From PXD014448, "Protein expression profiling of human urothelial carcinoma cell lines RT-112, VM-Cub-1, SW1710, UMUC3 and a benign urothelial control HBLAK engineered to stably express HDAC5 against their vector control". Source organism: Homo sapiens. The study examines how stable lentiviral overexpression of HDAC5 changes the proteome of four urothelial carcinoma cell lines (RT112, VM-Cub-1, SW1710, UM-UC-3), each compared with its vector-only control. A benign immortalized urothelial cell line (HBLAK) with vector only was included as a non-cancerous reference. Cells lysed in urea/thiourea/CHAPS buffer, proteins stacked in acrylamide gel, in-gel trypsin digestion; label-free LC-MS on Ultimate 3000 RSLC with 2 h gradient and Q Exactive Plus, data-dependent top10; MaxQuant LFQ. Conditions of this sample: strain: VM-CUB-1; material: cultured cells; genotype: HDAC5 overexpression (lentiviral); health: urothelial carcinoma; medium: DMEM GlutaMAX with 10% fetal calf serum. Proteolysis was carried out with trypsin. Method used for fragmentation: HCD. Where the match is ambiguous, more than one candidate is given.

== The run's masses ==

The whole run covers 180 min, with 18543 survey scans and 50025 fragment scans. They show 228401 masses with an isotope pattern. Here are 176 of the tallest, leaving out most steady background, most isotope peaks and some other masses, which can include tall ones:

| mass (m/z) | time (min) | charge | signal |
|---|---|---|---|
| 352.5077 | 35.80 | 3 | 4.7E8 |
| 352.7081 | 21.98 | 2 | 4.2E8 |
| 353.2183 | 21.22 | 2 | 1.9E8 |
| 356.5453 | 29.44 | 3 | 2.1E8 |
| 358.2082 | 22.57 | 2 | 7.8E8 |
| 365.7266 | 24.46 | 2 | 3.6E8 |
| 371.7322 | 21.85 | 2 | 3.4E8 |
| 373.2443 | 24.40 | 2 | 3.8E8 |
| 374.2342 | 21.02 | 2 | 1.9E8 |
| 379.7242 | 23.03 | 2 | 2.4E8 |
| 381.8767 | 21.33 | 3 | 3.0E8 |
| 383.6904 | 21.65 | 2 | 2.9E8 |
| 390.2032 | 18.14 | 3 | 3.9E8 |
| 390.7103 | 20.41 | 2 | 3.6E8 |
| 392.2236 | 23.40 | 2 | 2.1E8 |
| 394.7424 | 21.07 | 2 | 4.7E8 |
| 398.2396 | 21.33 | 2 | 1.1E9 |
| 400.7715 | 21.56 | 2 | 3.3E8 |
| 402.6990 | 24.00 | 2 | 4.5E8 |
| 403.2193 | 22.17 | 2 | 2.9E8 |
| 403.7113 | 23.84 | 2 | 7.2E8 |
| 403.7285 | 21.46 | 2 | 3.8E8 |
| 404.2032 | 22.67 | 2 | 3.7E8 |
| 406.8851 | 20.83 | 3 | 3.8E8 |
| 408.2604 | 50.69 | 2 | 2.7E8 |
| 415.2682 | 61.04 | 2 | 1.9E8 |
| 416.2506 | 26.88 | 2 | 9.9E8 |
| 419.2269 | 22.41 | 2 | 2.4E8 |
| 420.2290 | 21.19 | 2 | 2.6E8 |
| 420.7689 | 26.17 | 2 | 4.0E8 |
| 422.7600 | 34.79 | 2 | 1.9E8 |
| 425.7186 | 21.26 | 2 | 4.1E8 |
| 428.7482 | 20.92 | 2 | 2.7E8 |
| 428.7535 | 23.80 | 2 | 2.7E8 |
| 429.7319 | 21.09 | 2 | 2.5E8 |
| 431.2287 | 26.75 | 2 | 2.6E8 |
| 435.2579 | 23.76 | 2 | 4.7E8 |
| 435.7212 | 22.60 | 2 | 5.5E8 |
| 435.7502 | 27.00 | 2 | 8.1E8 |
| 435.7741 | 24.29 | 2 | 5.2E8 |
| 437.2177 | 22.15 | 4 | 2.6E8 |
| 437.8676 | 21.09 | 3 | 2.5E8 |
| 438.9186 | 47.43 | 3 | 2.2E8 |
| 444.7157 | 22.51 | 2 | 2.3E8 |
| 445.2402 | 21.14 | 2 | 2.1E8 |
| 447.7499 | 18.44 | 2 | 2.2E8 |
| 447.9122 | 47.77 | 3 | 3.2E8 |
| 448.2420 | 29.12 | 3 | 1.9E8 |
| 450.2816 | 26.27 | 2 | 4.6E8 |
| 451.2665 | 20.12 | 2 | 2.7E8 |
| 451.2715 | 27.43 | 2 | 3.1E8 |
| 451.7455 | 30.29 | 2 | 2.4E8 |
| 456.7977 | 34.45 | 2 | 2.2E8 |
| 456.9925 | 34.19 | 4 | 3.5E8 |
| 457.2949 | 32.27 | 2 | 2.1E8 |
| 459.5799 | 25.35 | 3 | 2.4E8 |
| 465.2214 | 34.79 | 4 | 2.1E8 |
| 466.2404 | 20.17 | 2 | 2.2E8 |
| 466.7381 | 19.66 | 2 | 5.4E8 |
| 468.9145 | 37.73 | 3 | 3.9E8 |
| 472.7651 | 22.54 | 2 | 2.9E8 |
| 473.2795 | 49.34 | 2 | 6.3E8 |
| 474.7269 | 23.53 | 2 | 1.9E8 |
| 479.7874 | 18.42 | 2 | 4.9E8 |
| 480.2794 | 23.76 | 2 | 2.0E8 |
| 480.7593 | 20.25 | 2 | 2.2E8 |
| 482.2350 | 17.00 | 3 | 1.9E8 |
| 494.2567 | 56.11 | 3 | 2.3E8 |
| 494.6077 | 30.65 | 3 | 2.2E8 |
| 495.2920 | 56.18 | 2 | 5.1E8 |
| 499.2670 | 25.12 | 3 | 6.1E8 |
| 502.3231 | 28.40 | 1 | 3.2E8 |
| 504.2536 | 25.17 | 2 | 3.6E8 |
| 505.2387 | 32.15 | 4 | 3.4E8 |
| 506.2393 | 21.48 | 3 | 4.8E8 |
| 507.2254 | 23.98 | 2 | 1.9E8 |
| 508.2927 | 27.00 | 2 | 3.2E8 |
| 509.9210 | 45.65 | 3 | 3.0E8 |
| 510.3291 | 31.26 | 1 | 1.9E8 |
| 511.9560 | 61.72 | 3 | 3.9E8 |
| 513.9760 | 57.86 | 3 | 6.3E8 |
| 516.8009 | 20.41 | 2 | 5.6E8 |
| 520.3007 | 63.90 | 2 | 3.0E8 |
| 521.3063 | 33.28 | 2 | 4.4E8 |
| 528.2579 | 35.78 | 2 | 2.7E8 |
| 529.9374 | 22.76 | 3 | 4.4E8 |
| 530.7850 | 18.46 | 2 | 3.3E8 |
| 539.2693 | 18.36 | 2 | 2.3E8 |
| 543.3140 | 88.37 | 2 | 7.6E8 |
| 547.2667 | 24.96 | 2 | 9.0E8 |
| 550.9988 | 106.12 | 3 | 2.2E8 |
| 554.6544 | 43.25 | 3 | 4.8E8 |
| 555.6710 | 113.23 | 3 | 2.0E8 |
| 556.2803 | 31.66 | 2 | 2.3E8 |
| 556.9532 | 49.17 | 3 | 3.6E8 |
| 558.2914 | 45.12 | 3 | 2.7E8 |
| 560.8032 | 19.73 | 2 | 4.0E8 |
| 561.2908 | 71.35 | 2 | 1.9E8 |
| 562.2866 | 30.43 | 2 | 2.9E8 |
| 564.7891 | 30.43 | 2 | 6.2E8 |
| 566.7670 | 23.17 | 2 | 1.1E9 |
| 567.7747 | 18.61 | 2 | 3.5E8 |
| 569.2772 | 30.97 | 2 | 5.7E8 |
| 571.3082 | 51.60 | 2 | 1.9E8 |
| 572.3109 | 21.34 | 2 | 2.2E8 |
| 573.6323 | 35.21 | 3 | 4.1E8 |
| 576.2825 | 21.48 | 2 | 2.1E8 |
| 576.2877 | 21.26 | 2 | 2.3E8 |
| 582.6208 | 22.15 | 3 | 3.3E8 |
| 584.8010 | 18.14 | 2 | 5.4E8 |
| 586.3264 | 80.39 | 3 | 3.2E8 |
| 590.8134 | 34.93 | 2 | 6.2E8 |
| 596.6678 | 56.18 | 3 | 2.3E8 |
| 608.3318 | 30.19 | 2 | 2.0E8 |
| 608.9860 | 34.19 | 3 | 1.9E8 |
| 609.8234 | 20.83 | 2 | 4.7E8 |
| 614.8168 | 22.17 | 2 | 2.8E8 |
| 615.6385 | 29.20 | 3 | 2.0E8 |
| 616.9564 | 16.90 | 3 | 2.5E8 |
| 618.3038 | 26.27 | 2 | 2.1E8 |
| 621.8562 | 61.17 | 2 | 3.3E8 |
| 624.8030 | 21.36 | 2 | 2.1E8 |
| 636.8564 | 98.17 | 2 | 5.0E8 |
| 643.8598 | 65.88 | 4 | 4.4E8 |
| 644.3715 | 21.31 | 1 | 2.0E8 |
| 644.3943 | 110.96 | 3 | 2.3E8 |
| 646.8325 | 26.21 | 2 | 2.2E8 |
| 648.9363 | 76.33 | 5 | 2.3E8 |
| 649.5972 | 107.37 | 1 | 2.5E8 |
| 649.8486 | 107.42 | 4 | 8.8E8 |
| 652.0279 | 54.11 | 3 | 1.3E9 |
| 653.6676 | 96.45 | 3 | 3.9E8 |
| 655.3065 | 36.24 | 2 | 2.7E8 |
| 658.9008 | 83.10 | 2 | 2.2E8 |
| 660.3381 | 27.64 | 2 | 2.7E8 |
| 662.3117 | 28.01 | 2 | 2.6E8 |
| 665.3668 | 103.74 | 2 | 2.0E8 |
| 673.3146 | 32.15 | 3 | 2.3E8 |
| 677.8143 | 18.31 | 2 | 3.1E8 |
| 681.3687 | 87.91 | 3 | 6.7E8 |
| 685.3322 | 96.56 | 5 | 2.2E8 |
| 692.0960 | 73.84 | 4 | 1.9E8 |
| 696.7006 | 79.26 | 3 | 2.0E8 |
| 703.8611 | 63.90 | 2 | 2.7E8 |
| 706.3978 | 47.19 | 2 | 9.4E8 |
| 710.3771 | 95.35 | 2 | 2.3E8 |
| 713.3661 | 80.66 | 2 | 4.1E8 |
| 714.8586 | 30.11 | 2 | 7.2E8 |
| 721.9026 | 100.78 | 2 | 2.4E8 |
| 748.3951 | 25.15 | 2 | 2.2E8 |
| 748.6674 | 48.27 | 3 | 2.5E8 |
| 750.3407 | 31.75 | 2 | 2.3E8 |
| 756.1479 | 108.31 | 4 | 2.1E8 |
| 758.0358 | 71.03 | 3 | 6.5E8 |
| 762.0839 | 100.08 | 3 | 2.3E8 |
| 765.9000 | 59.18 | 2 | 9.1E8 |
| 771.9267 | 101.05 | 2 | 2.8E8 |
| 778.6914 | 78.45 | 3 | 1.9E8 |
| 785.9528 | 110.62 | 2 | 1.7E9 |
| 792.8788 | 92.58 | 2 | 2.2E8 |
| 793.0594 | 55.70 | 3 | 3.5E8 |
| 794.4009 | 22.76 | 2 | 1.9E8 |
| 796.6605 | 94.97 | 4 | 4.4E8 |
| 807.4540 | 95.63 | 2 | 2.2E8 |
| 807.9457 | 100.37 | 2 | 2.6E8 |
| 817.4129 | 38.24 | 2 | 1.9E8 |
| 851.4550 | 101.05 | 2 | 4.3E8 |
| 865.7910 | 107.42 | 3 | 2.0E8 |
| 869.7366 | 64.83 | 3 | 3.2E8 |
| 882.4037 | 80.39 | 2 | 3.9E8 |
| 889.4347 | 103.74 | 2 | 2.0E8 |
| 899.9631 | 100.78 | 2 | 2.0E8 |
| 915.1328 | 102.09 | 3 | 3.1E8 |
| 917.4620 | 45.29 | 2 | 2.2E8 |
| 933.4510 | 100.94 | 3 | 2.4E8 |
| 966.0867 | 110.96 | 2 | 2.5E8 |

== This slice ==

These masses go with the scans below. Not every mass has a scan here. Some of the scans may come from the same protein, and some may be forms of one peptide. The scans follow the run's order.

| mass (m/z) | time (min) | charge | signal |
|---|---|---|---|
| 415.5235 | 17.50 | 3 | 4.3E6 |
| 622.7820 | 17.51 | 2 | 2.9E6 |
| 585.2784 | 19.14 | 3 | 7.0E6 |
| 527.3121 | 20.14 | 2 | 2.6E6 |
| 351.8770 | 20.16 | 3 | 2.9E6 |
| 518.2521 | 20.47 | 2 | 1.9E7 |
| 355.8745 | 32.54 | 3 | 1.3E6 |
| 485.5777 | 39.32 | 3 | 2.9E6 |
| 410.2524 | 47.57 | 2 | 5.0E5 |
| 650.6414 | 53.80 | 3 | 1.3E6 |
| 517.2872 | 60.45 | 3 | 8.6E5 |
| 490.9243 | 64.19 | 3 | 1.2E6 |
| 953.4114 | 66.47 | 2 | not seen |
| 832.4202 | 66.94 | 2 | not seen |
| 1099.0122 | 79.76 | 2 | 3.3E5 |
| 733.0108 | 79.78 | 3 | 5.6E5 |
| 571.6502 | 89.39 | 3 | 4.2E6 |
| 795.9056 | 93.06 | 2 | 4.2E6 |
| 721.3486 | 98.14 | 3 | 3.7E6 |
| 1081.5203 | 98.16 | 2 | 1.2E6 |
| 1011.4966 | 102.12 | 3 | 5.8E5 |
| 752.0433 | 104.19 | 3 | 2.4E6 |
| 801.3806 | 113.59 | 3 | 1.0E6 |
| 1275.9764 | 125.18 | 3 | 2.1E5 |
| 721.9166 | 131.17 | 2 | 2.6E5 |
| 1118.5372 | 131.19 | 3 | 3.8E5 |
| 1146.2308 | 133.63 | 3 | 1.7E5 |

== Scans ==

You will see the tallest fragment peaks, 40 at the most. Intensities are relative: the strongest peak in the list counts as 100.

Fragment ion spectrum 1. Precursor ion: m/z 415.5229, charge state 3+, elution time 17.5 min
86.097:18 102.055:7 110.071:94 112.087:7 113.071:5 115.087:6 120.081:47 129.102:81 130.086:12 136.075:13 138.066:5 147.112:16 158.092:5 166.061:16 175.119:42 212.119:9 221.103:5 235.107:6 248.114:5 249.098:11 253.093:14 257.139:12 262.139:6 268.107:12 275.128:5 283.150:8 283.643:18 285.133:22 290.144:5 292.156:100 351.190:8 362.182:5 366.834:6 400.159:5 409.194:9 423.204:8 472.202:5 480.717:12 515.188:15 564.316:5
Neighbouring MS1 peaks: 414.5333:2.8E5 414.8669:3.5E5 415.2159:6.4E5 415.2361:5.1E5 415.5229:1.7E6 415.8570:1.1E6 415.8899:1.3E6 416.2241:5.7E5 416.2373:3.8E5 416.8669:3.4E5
Peak labels: y1 +R at 175.12; y2 +D at 290.14; y4^2+ +HR at 292.16; y6^2+ +FD at 423.20; y7^2+ +D at 480.72; b2 +FH at 285.13; b3 +D at 400.16; y1-17 at 158.09; y4-18^2+ at 283.15; y4-17^2+ at 283.64; y7-17^2+ at 472.20; a2 at 257.14; HD internal at 253.09; DHR internal at 409.19; HDFD internal at 515.19; immonium H at 110.07; immonium R-17 at 112.09; immonium F at 120.08
Likeliest peptide: FHDFDHRDR (very strong, 99%)

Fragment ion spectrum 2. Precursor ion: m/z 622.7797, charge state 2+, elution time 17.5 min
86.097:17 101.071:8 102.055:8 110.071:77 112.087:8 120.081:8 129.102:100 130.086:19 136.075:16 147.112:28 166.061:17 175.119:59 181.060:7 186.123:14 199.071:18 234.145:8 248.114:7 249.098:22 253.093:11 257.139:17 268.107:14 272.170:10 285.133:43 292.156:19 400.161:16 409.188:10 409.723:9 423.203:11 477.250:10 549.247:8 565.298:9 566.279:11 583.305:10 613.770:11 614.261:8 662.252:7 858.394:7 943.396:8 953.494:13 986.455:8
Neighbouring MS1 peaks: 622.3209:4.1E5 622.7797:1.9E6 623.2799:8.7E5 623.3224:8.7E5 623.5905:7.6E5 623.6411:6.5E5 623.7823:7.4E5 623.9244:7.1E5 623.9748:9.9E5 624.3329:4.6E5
Same neutral mass as scan 1, at another charge and at about the same time. Shared peaks include that scan's b2, b3, y1, y4^2+ and y6^2+.
Peak labels: y1 +R at 175.12; y4 +HRD at 583.31; y4^2+ at 292.16; y6^2+ +FD at 423.20; y8^2+ +HD at 549.25; b2 +FH at 285.13; b3 +D at 400.16; b5 +FD at 662.25; y4-18 at 565.30; y4-17 at 566.28; y7-17 at 943.40; a2 at 257.14; prec-18^2+ at 613.77; prec-17^2+ at 614.26; HD internal at 253.09; immonium H at 110.07; immonium R-17 at 112.09; immonium F at 120.08
Likeliest peptide: FHDFDHRDR (very strong, 99%)

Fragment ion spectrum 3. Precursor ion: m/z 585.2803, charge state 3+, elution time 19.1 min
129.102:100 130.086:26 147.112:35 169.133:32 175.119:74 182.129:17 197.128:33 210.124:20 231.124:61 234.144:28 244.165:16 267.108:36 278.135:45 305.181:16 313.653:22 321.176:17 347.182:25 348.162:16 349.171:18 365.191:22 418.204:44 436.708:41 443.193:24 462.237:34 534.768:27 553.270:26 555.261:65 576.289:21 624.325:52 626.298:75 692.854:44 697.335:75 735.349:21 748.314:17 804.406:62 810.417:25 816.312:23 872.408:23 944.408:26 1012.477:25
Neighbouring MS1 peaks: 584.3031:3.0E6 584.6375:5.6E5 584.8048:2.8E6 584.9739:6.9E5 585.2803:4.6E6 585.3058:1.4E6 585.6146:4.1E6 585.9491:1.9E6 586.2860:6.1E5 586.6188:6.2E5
Peak labels: y1 +R at 175.12; y3 +QD at 418.20; y4 +H at 555.26; y4^2+ at 278.14; y5 +A at 626.30; y5^2+ at 313.65; y6 +A at 697.34; y6^2+ at 349.17; y7 +L at 810.42; y9 +SD at 1012.48; b8 at 944.41
Likeliest peptide: KHEAFESDLAAHQDR (very strong, 99%)

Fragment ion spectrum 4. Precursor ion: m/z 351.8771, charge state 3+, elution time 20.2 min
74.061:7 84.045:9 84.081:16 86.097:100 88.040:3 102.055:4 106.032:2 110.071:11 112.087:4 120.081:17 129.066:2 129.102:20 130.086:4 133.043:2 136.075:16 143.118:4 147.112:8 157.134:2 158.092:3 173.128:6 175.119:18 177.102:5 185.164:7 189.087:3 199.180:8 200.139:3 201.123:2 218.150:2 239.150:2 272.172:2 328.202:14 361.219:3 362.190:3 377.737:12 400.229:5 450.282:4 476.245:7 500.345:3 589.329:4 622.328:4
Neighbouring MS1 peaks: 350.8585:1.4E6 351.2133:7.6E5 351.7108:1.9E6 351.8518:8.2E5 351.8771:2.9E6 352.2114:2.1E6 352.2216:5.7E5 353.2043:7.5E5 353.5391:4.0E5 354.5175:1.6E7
Peak labels: y1 +R at 175.12; y3 +PQ at 400.23; y5^2+ +VR at 328.20; y6^2+ +V at 377.74; y1-17 at 158.09; a1 at 102.06; immonium E-18 at 84.05; immonium L/I at 86.10; immonium R-17 at 112.09
Likeliest peptide: EGLVVRPQR (strong, 95%)

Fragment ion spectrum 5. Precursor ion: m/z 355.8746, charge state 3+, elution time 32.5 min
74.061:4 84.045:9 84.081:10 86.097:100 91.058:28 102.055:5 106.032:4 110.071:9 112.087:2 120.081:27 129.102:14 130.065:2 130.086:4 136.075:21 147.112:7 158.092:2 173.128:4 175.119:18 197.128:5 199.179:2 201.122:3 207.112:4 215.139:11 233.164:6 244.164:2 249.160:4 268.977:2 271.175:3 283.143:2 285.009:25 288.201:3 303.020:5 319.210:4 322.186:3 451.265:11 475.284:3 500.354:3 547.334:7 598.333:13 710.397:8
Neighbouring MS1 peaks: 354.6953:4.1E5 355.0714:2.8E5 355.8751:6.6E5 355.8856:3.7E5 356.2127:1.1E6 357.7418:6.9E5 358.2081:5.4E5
Peak labels: y1 +K at 147.11; y1^2+ at 74.06; y2 +P at 244.16; y4 +FR at 547.33; y5 +Y at 710.40; y1-18 at 129.10; y1-17 at 130.09; a2 at 215.14; immonium E-18 at 84.05; immonium K-17 at 84.08; immonium L/I at 86.10; immonium E at 102.06; immonium R-17 at 112.09; immonium F at 120.08; immonium Y at 136.08
Likeliest peptide: LELYFRPK (weak, 50%)

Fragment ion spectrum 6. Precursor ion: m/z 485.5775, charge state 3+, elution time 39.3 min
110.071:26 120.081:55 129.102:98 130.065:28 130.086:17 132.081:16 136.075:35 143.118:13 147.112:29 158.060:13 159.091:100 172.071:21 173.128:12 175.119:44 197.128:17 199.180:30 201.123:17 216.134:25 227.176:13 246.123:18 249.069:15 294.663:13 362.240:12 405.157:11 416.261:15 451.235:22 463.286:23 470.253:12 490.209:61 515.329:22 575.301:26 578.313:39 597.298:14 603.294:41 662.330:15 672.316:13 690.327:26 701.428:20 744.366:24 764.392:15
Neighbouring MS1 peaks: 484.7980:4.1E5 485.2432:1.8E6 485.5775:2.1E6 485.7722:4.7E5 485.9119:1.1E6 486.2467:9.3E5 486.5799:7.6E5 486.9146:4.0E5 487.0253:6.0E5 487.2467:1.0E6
Peak labels: nothing assigned
Likeliest peptide: none found

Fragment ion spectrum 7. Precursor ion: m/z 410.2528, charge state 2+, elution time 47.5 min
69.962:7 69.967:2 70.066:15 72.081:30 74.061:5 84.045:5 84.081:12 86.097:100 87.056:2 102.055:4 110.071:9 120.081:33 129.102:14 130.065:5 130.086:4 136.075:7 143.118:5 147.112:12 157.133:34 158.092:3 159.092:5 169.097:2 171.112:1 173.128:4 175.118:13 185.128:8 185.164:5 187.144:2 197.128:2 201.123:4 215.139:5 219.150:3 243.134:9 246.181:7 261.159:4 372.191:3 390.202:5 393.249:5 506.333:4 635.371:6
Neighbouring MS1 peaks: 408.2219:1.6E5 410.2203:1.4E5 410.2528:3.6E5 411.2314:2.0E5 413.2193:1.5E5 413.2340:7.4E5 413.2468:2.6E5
Peak labels: y1 +K at 147.11; y2 +V at 246.18; y3 +F at 393.25; y4 +L at 506.33; y5 +E at 635.37; b2 +AL at 185.13; y1-18 at 129.10; y1-17 at 130.09; a2 at 157.13; LE-28 internal at 215.14; LE internal at 243.13; LF internal at 261.16; ELF-18 internal at 372.19; ELF internal at 390.20; immonium V at 72.08; immonium E-18 at 84.05; immonium K-17 at 84.08; immonium L/I at 86.10; immonium E at 102.06; immonium F at 120.08
Likeliest peptide: ALELFVK (very strong, 99%)

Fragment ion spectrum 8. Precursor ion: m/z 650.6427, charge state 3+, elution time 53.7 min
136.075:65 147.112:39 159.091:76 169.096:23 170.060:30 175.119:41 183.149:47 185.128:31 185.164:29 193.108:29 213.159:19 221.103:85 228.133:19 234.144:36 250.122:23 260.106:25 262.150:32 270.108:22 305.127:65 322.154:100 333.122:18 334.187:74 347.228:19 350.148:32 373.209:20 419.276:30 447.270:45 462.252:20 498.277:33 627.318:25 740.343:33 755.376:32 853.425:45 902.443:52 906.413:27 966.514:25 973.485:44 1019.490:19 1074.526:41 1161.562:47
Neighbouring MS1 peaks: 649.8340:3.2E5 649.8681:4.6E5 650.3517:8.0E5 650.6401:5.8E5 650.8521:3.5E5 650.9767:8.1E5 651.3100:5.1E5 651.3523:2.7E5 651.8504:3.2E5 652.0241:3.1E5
Peak labels: y1 +R at 175.12; y2 +S at 262.15; y4 +HV at 498.28; y5 +E at 627.32; y6 +Q at 755.38; y7 +F at 902.44; y8 +A at 973.49; y9 +T at 1074.53; y10 +S at 1161.56; b2 +WY at 350.15; a2 at 322.15; PA internal at 169.10; DGP internal at 270.11; immonium Y at 136.08; immonium W at 159.09
Likeliest peptide: WYVDGPASTAFQEHVSR (very strong, 99%)

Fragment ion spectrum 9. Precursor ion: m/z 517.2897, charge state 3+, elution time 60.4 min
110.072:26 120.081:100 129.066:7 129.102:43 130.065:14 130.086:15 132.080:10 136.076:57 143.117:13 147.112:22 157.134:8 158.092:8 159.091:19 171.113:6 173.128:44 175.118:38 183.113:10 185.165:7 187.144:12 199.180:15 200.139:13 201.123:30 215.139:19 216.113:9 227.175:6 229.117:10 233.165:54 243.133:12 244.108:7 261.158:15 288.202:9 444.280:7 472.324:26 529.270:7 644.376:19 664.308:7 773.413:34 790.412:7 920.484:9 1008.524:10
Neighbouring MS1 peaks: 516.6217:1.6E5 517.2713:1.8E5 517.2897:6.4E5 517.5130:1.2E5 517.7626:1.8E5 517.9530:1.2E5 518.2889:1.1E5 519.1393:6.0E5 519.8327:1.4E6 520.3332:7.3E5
Peak labels: y1 +K at 147.11; y2 +N at 261.16; y8 at 1008.52; b2 +SL at 201.12; y1-18 at 129.10; y1-17 at 130.09; b2-18 at 183.11; a2 at 173.13; immonium Y at 136.08
Likeliest peptide: SLIEVYMRPLSNK (weak, 60%)

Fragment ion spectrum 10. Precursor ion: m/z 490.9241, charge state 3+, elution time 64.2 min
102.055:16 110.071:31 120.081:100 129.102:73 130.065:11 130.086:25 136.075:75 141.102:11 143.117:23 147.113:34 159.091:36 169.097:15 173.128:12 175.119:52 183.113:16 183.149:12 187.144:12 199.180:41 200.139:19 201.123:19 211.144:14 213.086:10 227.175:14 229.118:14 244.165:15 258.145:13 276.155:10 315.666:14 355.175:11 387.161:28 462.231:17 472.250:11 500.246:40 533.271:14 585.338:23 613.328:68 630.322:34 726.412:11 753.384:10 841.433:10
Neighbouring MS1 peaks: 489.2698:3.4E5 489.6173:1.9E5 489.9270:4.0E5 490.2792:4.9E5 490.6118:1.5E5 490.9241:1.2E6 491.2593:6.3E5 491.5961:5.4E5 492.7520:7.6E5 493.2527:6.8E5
Peak labels: y1 +K at 147.11; y2 +E at 276.16; y3 +W at 462.23; y4 +A at 533.27; y5 +P at 630.32; y5^2+ at 315.67; b3 +DRD at 387.16; b4 +L at 500.25; b5 +L at 613.33; b6 +L at 726.41; b7 +D at 841.43; y1-18 at 129.10; y1-17 at 130.09; y2-18 at 258.15; a4 at 472.25; a5 at 585.34; PAW internal at 355.18; immonium E at 102.06; immonium W at 159.09
Likeliest peptide: DRDLLLDPAWEK (very strong, 99%)

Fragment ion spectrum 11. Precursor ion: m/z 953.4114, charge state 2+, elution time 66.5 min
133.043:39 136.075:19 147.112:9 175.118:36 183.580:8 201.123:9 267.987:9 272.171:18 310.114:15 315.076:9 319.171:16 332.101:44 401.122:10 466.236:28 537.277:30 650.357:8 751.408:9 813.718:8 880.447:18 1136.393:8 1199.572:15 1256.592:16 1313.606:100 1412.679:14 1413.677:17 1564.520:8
Peak labels: y1 +R at 175.12; y3 +SG at 319.17; y4 +F at 466.24; y5 +A at 537.28; y6 +L at 650.36; y7 +T at 751.41; y8 +E at 880.45; y11 +GFD at 1199.57; y12 +G at 1256.59; y13 +G at 1313.61; y14 +V at 1412.68; b3 +NGC[+57.0215] at 332.10; b3-17 at 315.08; immonium C(cam) at 133.04; y14 M+1 at 1413.68
Likeliest peptide: NGC[+57.0215]C[+57.0215]VGGGFDETLAFSGR at M+2 (very strong, 99%)

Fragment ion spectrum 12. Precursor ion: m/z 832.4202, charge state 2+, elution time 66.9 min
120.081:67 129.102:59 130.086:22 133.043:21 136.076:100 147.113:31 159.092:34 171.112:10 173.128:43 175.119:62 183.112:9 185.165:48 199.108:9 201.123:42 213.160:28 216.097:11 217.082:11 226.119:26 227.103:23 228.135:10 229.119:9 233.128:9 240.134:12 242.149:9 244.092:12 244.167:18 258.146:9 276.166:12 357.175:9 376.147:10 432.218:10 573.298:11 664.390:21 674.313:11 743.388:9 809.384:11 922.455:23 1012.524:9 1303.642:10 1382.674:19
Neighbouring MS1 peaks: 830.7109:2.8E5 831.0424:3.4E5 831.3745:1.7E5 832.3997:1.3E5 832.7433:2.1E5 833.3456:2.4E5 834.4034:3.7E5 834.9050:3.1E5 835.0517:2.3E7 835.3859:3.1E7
Peak labels: nothing assigned
Likeliest peptide: unknown

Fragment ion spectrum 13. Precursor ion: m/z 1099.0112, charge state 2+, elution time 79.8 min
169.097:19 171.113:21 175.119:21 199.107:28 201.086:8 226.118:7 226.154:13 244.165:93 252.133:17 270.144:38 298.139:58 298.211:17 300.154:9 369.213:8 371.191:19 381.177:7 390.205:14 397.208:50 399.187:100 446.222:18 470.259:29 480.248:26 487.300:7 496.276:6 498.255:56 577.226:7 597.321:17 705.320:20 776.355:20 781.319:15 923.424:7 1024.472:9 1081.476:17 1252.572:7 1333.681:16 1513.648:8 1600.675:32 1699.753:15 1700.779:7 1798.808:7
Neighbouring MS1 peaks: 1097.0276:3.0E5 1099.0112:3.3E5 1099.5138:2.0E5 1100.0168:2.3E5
Peak labels: y2 +PK at 244.17; y4 +SD at 446.22; y6 +C[+57.0215]V at 705.32; y7 +A at 776.36; y8 +F at 923.42; y9 +T at 1024.47; y11 +DI at 1252.57; y13 +TC[+57.0215] at 1513.65; y14 +S at 1600.68; y15 +V at 1699.75; y16 +V at 1798.81; b2 +TP at 199.11; b3 +A at 270.14; b4 +E at 399.19; b5 +V at 498.26; b6 +V at 597.32; y2-18 at 226.15; b3-18 at 252.13; b4-18 at 381.18; b5-18 at 480.25; a2 at 171.11; a4 at 371.19; a5 at 470.26; PA internal at 169.10; AE internal at 201.09; PAE internal at 298.14; AEV internal at 300.15; PAEV internal at 397.21; PAEVV internal at 496.28
Likeliest peptide: TPAEVVSTC[+57.0215]DITFAC[+57.0215]VSDPK (very strong, 99%)

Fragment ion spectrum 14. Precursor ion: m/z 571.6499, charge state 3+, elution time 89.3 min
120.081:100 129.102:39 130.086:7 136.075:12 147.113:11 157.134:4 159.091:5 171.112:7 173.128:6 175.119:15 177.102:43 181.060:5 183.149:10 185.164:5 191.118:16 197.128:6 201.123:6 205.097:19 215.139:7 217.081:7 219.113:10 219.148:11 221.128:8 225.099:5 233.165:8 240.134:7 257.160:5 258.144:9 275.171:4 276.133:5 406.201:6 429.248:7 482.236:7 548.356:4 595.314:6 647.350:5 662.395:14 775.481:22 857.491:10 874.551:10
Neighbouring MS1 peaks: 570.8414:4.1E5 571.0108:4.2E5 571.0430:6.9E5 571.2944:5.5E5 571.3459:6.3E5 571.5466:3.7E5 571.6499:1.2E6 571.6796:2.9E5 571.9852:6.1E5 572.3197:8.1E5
Peak labels: y1 +R at 175.12; y4 +FLI at 548.36; y5 +N at 662.40; y6 +L at 775.48; y7 +V at 874.55; a2 at 217.08; immonium F at 120.08
Likeliest peptide: DEKEISHVLNFLIR (strong, 90%)

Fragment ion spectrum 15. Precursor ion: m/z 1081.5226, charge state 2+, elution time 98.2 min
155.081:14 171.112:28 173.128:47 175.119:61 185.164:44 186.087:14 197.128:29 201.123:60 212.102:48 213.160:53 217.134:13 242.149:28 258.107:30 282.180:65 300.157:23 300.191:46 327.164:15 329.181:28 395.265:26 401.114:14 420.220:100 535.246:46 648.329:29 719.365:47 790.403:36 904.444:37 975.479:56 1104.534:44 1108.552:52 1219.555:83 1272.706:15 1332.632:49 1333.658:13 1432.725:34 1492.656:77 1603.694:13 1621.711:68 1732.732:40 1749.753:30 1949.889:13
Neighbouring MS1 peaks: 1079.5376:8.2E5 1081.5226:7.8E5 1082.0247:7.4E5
Peak labels: y1 +R at 175.12; y4 +SAS at 420.22; y5 +D at 535.25; y6 +L at 648.33; y7 +A at 719.37; y8 +A at 790.40; y9 +N at 904.44; y10 +A at 975.48; y11 +E at 1104.53; y12 +D at 1219.56; y13 +L at 1332.63; y14 +C[+57.0215] at 1492.66; y15 +E at 1621.71; y16 +Q at 1749.75; y18 +SL at 1949.89; b2 +VI at 213.16; b3 +S at 300.19; y15-18 at 1603.69; y16-17 at 1732.73; b3-18 at 282.18; b4-18 at 395.27; a2 at 185.16; IS-28 internal at 173.13; AN internal at 186.09; IS internal at 201.12; LQ internal at 242.15; QE internal at 258.11; ALD internal at 300.16; SLQ internal at 329.18
Likeliest peptide: VISLQEC[+57.0215]LDEANAALDSASR (very strong, 99%)

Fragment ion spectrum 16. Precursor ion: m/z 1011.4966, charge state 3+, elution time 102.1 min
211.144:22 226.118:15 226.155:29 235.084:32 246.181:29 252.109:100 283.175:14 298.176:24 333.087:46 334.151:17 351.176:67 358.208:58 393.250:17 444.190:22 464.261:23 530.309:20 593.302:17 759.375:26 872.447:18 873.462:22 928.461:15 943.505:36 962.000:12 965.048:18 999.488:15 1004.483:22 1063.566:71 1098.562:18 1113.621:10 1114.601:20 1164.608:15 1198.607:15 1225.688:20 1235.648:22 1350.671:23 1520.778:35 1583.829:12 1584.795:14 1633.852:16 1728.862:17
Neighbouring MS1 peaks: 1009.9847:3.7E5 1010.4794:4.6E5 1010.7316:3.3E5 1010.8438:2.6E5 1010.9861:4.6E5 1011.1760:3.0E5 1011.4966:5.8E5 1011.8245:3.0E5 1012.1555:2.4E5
Peak labels: y9 at 1063.57; y10 +T at 1164.61; y11 +A at 1235.65; y12 +D at 1350.67; y14 +GL at 1520.78; y15 +L at 1633.85; b3 +C[+57.0215]GD at 333.09
Likeliest peptide: C[+57.0215]GDYGGALAAYTQALGLDATPQDQAVLHR (strong, 90%)

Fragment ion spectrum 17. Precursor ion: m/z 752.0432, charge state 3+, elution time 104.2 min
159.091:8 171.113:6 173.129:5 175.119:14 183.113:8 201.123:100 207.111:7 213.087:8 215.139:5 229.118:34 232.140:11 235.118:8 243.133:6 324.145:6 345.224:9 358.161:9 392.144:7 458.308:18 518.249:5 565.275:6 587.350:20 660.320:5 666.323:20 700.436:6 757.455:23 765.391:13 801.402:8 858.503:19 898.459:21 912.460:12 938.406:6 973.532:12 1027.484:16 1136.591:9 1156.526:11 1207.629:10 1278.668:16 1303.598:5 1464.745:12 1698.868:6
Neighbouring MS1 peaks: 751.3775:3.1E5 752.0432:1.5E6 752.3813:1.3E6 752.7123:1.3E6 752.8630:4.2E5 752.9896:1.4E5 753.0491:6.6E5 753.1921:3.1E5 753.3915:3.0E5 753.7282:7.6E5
Peak labels: y1 +R at 175.12; y2 +G at 232.14; y3 +L at 345.22; y4 +L at 458.31; y5 +E at 587.35; y6 +L at 700.44; y7 +G at 757.46; y8 +T at 858.50; y9 +D at 973.53; y10 +Y at 1136.59; y11 +A at 1207.63; y12 +A at 1278.67; y13 +W at 1464.75; y14^2+ +H at 801.40; y15 +P at 1698.87; y16^2+ +P at 898.46; b2 +DL at 229.12; b3 +E at 358.16; a2 at 201.12; GL internal at 171.11; LE-28 internal at 215.14; PH internal at 235.12; LE internal at 243.13; HW internal at 324.15; PPHW internal at 518.25; PPHWAA internal at 660.32; immonium W at 159.09
Likeliest peptide: DLETPPHWAAYDTGLELLGR (very strong, 99%)

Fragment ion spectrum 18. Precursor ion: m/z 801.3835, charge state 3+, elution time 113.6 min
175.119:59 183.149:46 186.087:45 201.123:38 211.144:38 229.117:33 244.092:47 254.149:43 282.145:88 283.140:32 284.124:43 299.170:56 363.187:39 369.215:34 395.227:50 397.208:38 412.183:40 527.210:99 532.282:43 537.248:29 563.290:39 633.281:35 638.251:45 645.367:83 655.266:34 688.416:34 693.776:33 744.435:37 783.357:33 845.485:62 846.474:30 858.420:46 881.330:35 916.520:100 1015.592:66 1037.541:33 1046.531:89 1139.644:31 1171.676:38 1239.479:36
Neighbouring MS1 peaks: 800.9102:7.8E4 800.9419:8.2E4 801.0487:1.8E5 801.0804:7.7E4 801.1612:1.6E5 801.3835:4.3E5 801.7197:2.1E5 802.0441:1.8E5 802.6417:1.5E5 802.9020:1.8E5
Peak labels: nothing assigned
Likeliest peptide: no confident match

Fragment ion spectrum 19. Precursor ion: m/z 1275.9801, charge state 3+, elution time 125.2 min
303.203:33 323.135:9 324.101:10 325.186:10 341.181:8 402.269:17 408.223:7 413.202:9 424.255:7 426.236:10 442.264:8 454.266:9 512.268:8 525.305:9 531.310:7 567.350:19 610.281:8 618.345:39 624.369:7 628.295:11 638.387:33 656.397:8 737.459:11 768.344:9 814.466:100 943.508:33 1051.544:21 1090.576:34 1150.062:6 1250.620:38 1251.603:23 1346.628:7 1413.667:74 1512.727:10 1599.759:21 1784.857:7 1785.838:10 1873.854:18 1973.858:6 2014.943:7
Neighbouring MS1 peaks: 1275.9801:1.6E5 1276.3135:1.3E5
Peak labels: y3 +GVK at 303.20; y4 +V at 402.27; y5 +E at 531.31; y6 +S at 618.35; y8 +PV at 814.47; y9 +E at 943.51; y10 +F at 1090.58; y11 +C[+57.0215] at 1250.62; y12 +Y at 1413.67; y13 +V at 1512.73; y14 +S at 1599.76; y16 +DA at 1785.84; b7 at 656.40; b4-18 at 341.18; b5-18 at 454.27; b6-18 at 567.35; b7-18 at 638.39; b8-18 at 737.46; YC[+57.0215] internal at 324.10; PNL internal at 325.19; EPVS internal at 413.20; PNLT internal at 426.24; PVSEV internal at 512.27; PNLTSD internal at 628.30
Likeliest peptide: TLSGLLAVGGIDTSIEPNLTSDASVYC[+57.0215]FEPVSEVGVK at M+1 (strong, 85%)

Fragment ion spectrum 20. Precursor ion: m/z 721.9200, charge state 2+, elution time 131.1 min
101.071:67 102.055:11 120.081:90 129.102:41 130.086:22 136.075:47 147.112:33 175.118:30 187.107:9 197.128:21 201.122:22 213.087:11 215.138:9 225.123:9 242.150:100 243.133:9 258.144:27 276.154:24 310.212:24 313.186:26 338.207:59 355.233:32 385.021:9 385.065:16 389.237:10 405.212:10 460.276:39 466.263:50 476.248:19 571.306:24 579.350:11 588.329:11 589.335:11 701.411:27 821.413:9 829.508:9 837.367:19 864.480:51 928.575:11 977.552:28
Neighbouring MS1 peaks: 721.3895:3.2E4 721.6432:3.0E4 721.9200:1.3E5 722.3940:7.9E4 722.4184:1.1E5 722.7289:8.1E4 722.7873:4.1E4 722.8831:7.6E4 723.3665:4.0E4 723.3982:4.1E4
Peak labels: y1 +K at 147.11; y2 +E at 276.15; y3 +L at 389.24; y4 +A at 460.28; y5 +Q at 588.33; y6 +L at 701.41; y7 +Y at 864.48; y8 +L at 977.55; b2 +[-17.0265]-QL at 225.12; b3 +L at 338.21; b4 +Q at 466.26; b5 +L at 579.35; y1-18 at 129.10; y1-17 at 130.09; y2-18 at 258.14; y5-17 at 571.31; a2 at 197.13; a3 at 310.21; LE-28 internal at 215.14; LQ internal at 242.15; LE internal at 243.13; LQA internal at 313.19; LLQ internal at 355.23; QLY internal at 405.21; YLQA internal at 476.25; immonium Q at 101.07; immonium E at 102.06; immonium Y at 136.08
Likeliest peptide: [-17.0265]-QLLQLYLQALEK (very strong, 99%)

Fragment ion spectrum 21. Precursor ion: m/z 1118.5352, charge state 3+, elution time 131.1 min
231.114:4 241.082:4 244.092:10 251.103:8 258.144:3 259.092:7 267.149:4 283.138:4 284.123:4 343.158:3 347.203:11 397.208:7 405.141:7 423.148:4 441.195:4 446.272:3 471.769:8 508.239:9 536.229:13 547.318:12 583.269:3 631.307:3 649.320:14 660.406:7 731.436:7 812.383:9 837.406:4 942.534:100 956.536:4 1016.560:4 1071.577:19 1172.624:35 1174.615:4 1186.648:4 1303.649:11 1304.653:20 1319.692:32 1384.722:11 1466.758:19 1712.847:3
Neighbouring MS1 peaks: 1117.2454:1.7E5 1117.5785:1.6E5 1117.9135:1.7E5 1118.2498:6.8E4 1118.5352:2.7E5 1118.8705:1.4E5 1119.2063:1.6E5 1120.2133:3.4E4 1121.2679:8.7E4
Peak labels: y3 +TAR at 347.20; y4 +V at 446.27; y5 +T at 547.32; y6 +L at 660.41; y7 +A at 731.44; y9 +PN at 942.53; y9^2+ at 471.77; y10 +E at 1071.58; y11 +T at 1172.62; y12 +F at 1319.69; y13 +F at 1466.76; b4 at 423.15; b5 +L at 536.23; b6 +L at 649.32; b7 +Y at 812.38; b4-18 at 405.14; b6-18 at 631.31; a2 at 251.10; a5 at 508.24; SGL internal at 258.14; PNA internal at 283.14; LND internal at 343.16
Likeliest peptide: DYSGLLYLNDDFQGGDLFFTEPNALTVTAR at M+1 (weak, 50%) / DYSGLLYLN[+0.9840]DDFQGGDLFFTEPNALTVTAR (very weak, 30%) / DYSGLLYLNDDFQ[+0.9840]GGDLFFTEPNALTVTAR (very weak, 10%)

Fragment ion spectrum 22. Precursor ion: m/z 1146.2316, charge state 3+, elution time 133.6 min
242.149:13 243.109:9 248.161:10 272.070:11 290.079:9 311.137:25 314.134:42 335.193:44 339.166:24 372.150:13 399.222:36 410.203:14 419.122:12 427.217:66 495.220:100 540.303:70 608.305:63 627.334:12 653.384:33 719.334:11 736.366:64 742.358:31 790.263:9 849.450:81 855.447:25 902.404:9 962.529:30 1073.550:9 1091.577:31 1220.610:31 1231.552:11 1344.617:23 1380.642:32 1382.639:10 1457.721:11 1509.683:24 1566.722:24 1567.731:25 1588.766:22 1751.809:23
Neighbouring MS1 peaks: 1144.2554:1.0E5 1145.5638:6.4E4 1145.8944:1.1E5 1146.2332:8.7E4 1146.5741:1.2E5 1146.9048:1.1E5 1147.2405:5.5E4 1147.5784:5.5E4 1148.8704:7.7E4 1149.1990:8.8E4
Peak labels: y2 +TK at 248.16; y3 +S at 335.19; y4 +C[+57.0215] at 495.22; y5 +I at 608.31; y6 +Q at 736.37; y7 +L at 849.45; y8 +I at 962.53; y9 +E at 1091.58; y10 +E at 1220.61; y11 +C[+57.0215] at 1380.64; y12 +E at 1509.68; y14 +NQ at 1751.81; b5 at 540.30; b6 +I at 653.38; b13 at 1457.72; y6-17 at 719.33; y9-18 at 1073.55; y23-18^2+ at 1382.64; LQ internal at 242.15; NQ internal at 243.11; EC[+57.0215]-18 internal at 272.07; EC[+57.0215] internal at 290.08; PTD internal at 314.13; NQE internal at 372.15; EC[+57.0215]E internal at 419.12; IPTD internal at 427.22; PTDIIS internal at 627.33
Likeliest peptide: IIPTDIISDLSEC[+57.0215]LINQEC[+57.0215]EEILQIC[+57.0215]STK at M+2 (very strong, 98%)

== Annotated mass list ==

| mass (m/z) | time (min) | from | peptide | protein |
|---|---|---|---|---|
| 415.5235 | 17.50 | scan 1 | FHDFDHRDR | SAFB (or a close relative) |
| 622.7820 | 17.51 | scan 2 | FHDFDHRDR | SAFB (or a close relative) |
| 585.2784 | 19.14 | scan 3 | KHEAFESDLAAHQDR | ACTN1 (or a close relative) |
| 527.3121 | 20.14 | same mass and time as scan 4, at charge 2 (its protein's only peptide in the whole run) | EGLVVRPQR | MRPS26 (rests on one peptide) |
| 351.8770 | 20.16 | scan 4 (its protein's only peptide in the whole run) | EGLVVRPQR | MRPS26 (rests on one peptide) |
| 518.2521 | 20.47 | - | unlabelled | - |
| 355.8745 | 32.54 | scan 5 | LELYFRPK (uncertain) | GTF3C5, if the peptide is right |
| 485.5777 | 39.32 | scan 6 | unlabelled | - |
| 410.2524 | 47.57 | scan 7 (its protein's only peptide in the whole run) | ALELFVK | USP36 (rests on one peptide) |
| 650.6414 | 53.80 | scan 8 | WYVDGPASTAFQEHVSR | LSS |
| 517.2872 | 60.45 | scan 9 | SLIEVYMRPLSNK (uncertain) | NAGA, if the peptide is right |
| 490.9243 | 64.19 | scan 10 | DRDLLLDPAWEK | ACTN1 (or a close relative) |
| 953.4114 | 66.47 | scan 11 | NGC[+57.0215]C[+57.0215]VGGGFDETLAFSGR at M+2 | PTX3 |
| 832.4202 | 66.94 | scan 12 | unlabelled | - |
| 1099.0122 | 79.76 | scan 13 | TPAEVVSTC[+57.0215]DITFAC[+57.0215]VSDPK | GLYR1 |
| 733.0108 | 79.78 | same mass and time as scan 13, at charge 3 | TPAEVVSTC[+57.0215]DITFAC[+57.0215]VSDPK | GLYR1 |
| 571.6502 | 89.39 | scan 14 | DEKEISHVLNFLIR | UTP15 |
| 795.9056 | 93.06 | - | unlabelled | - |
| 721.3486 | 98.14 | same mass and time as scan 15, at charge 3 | VISLQEC[+57.0215]LDEANAALDSASR | TRIP11 |
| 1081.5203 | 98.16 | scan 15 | VISLQEC[+57.0215]LDEANAALDSASR | TRIP11 |
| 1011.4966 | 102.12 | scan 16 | C[+57.0215]GDYGGALAAYTQALGLDATPQDQAVLHR | UNC45A |
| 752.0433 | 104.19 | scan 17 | DLETPPHWAAYDTGLELLGR | P3H3 |
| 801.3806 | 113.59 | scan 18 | unlabelled | - |
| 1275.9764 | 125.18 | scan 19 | TLSGLLAVGGIDTSIEPNLTSDASVYC[+57.0215]FEPVSEVGVK at M+1 | TCAF1 |
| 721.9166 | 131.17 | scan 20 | [-17.0265]-QLLQLYLQALEK | DFFA |
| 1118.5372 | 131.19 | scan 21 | DYSGLLYLNDDFQGGDLFFTEPNALTVTAR at M+1 (uncertain) | P3H3 |
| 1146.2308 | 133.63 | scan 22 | IIPTDIISDLSEC[+57.0215]LINQEC[+57.0215]EEILQIC[+57.0215]STK at M+2 | RIGI |

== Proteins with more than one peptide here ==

- Scans 3 and 10: 2 peptides of Alpha-actinin-1 (ACTN1, P12814). These scans cover residues 20-31 and 436-450 of its 892 residues. Each could also come from a close relative.
- Scans 17 and 21: 2 peptides of Prolyl 3-hydroxylase 3 (P3H3, Q8IVL6). These scans cover residues 210-229 and 608-637 of its 736 residues.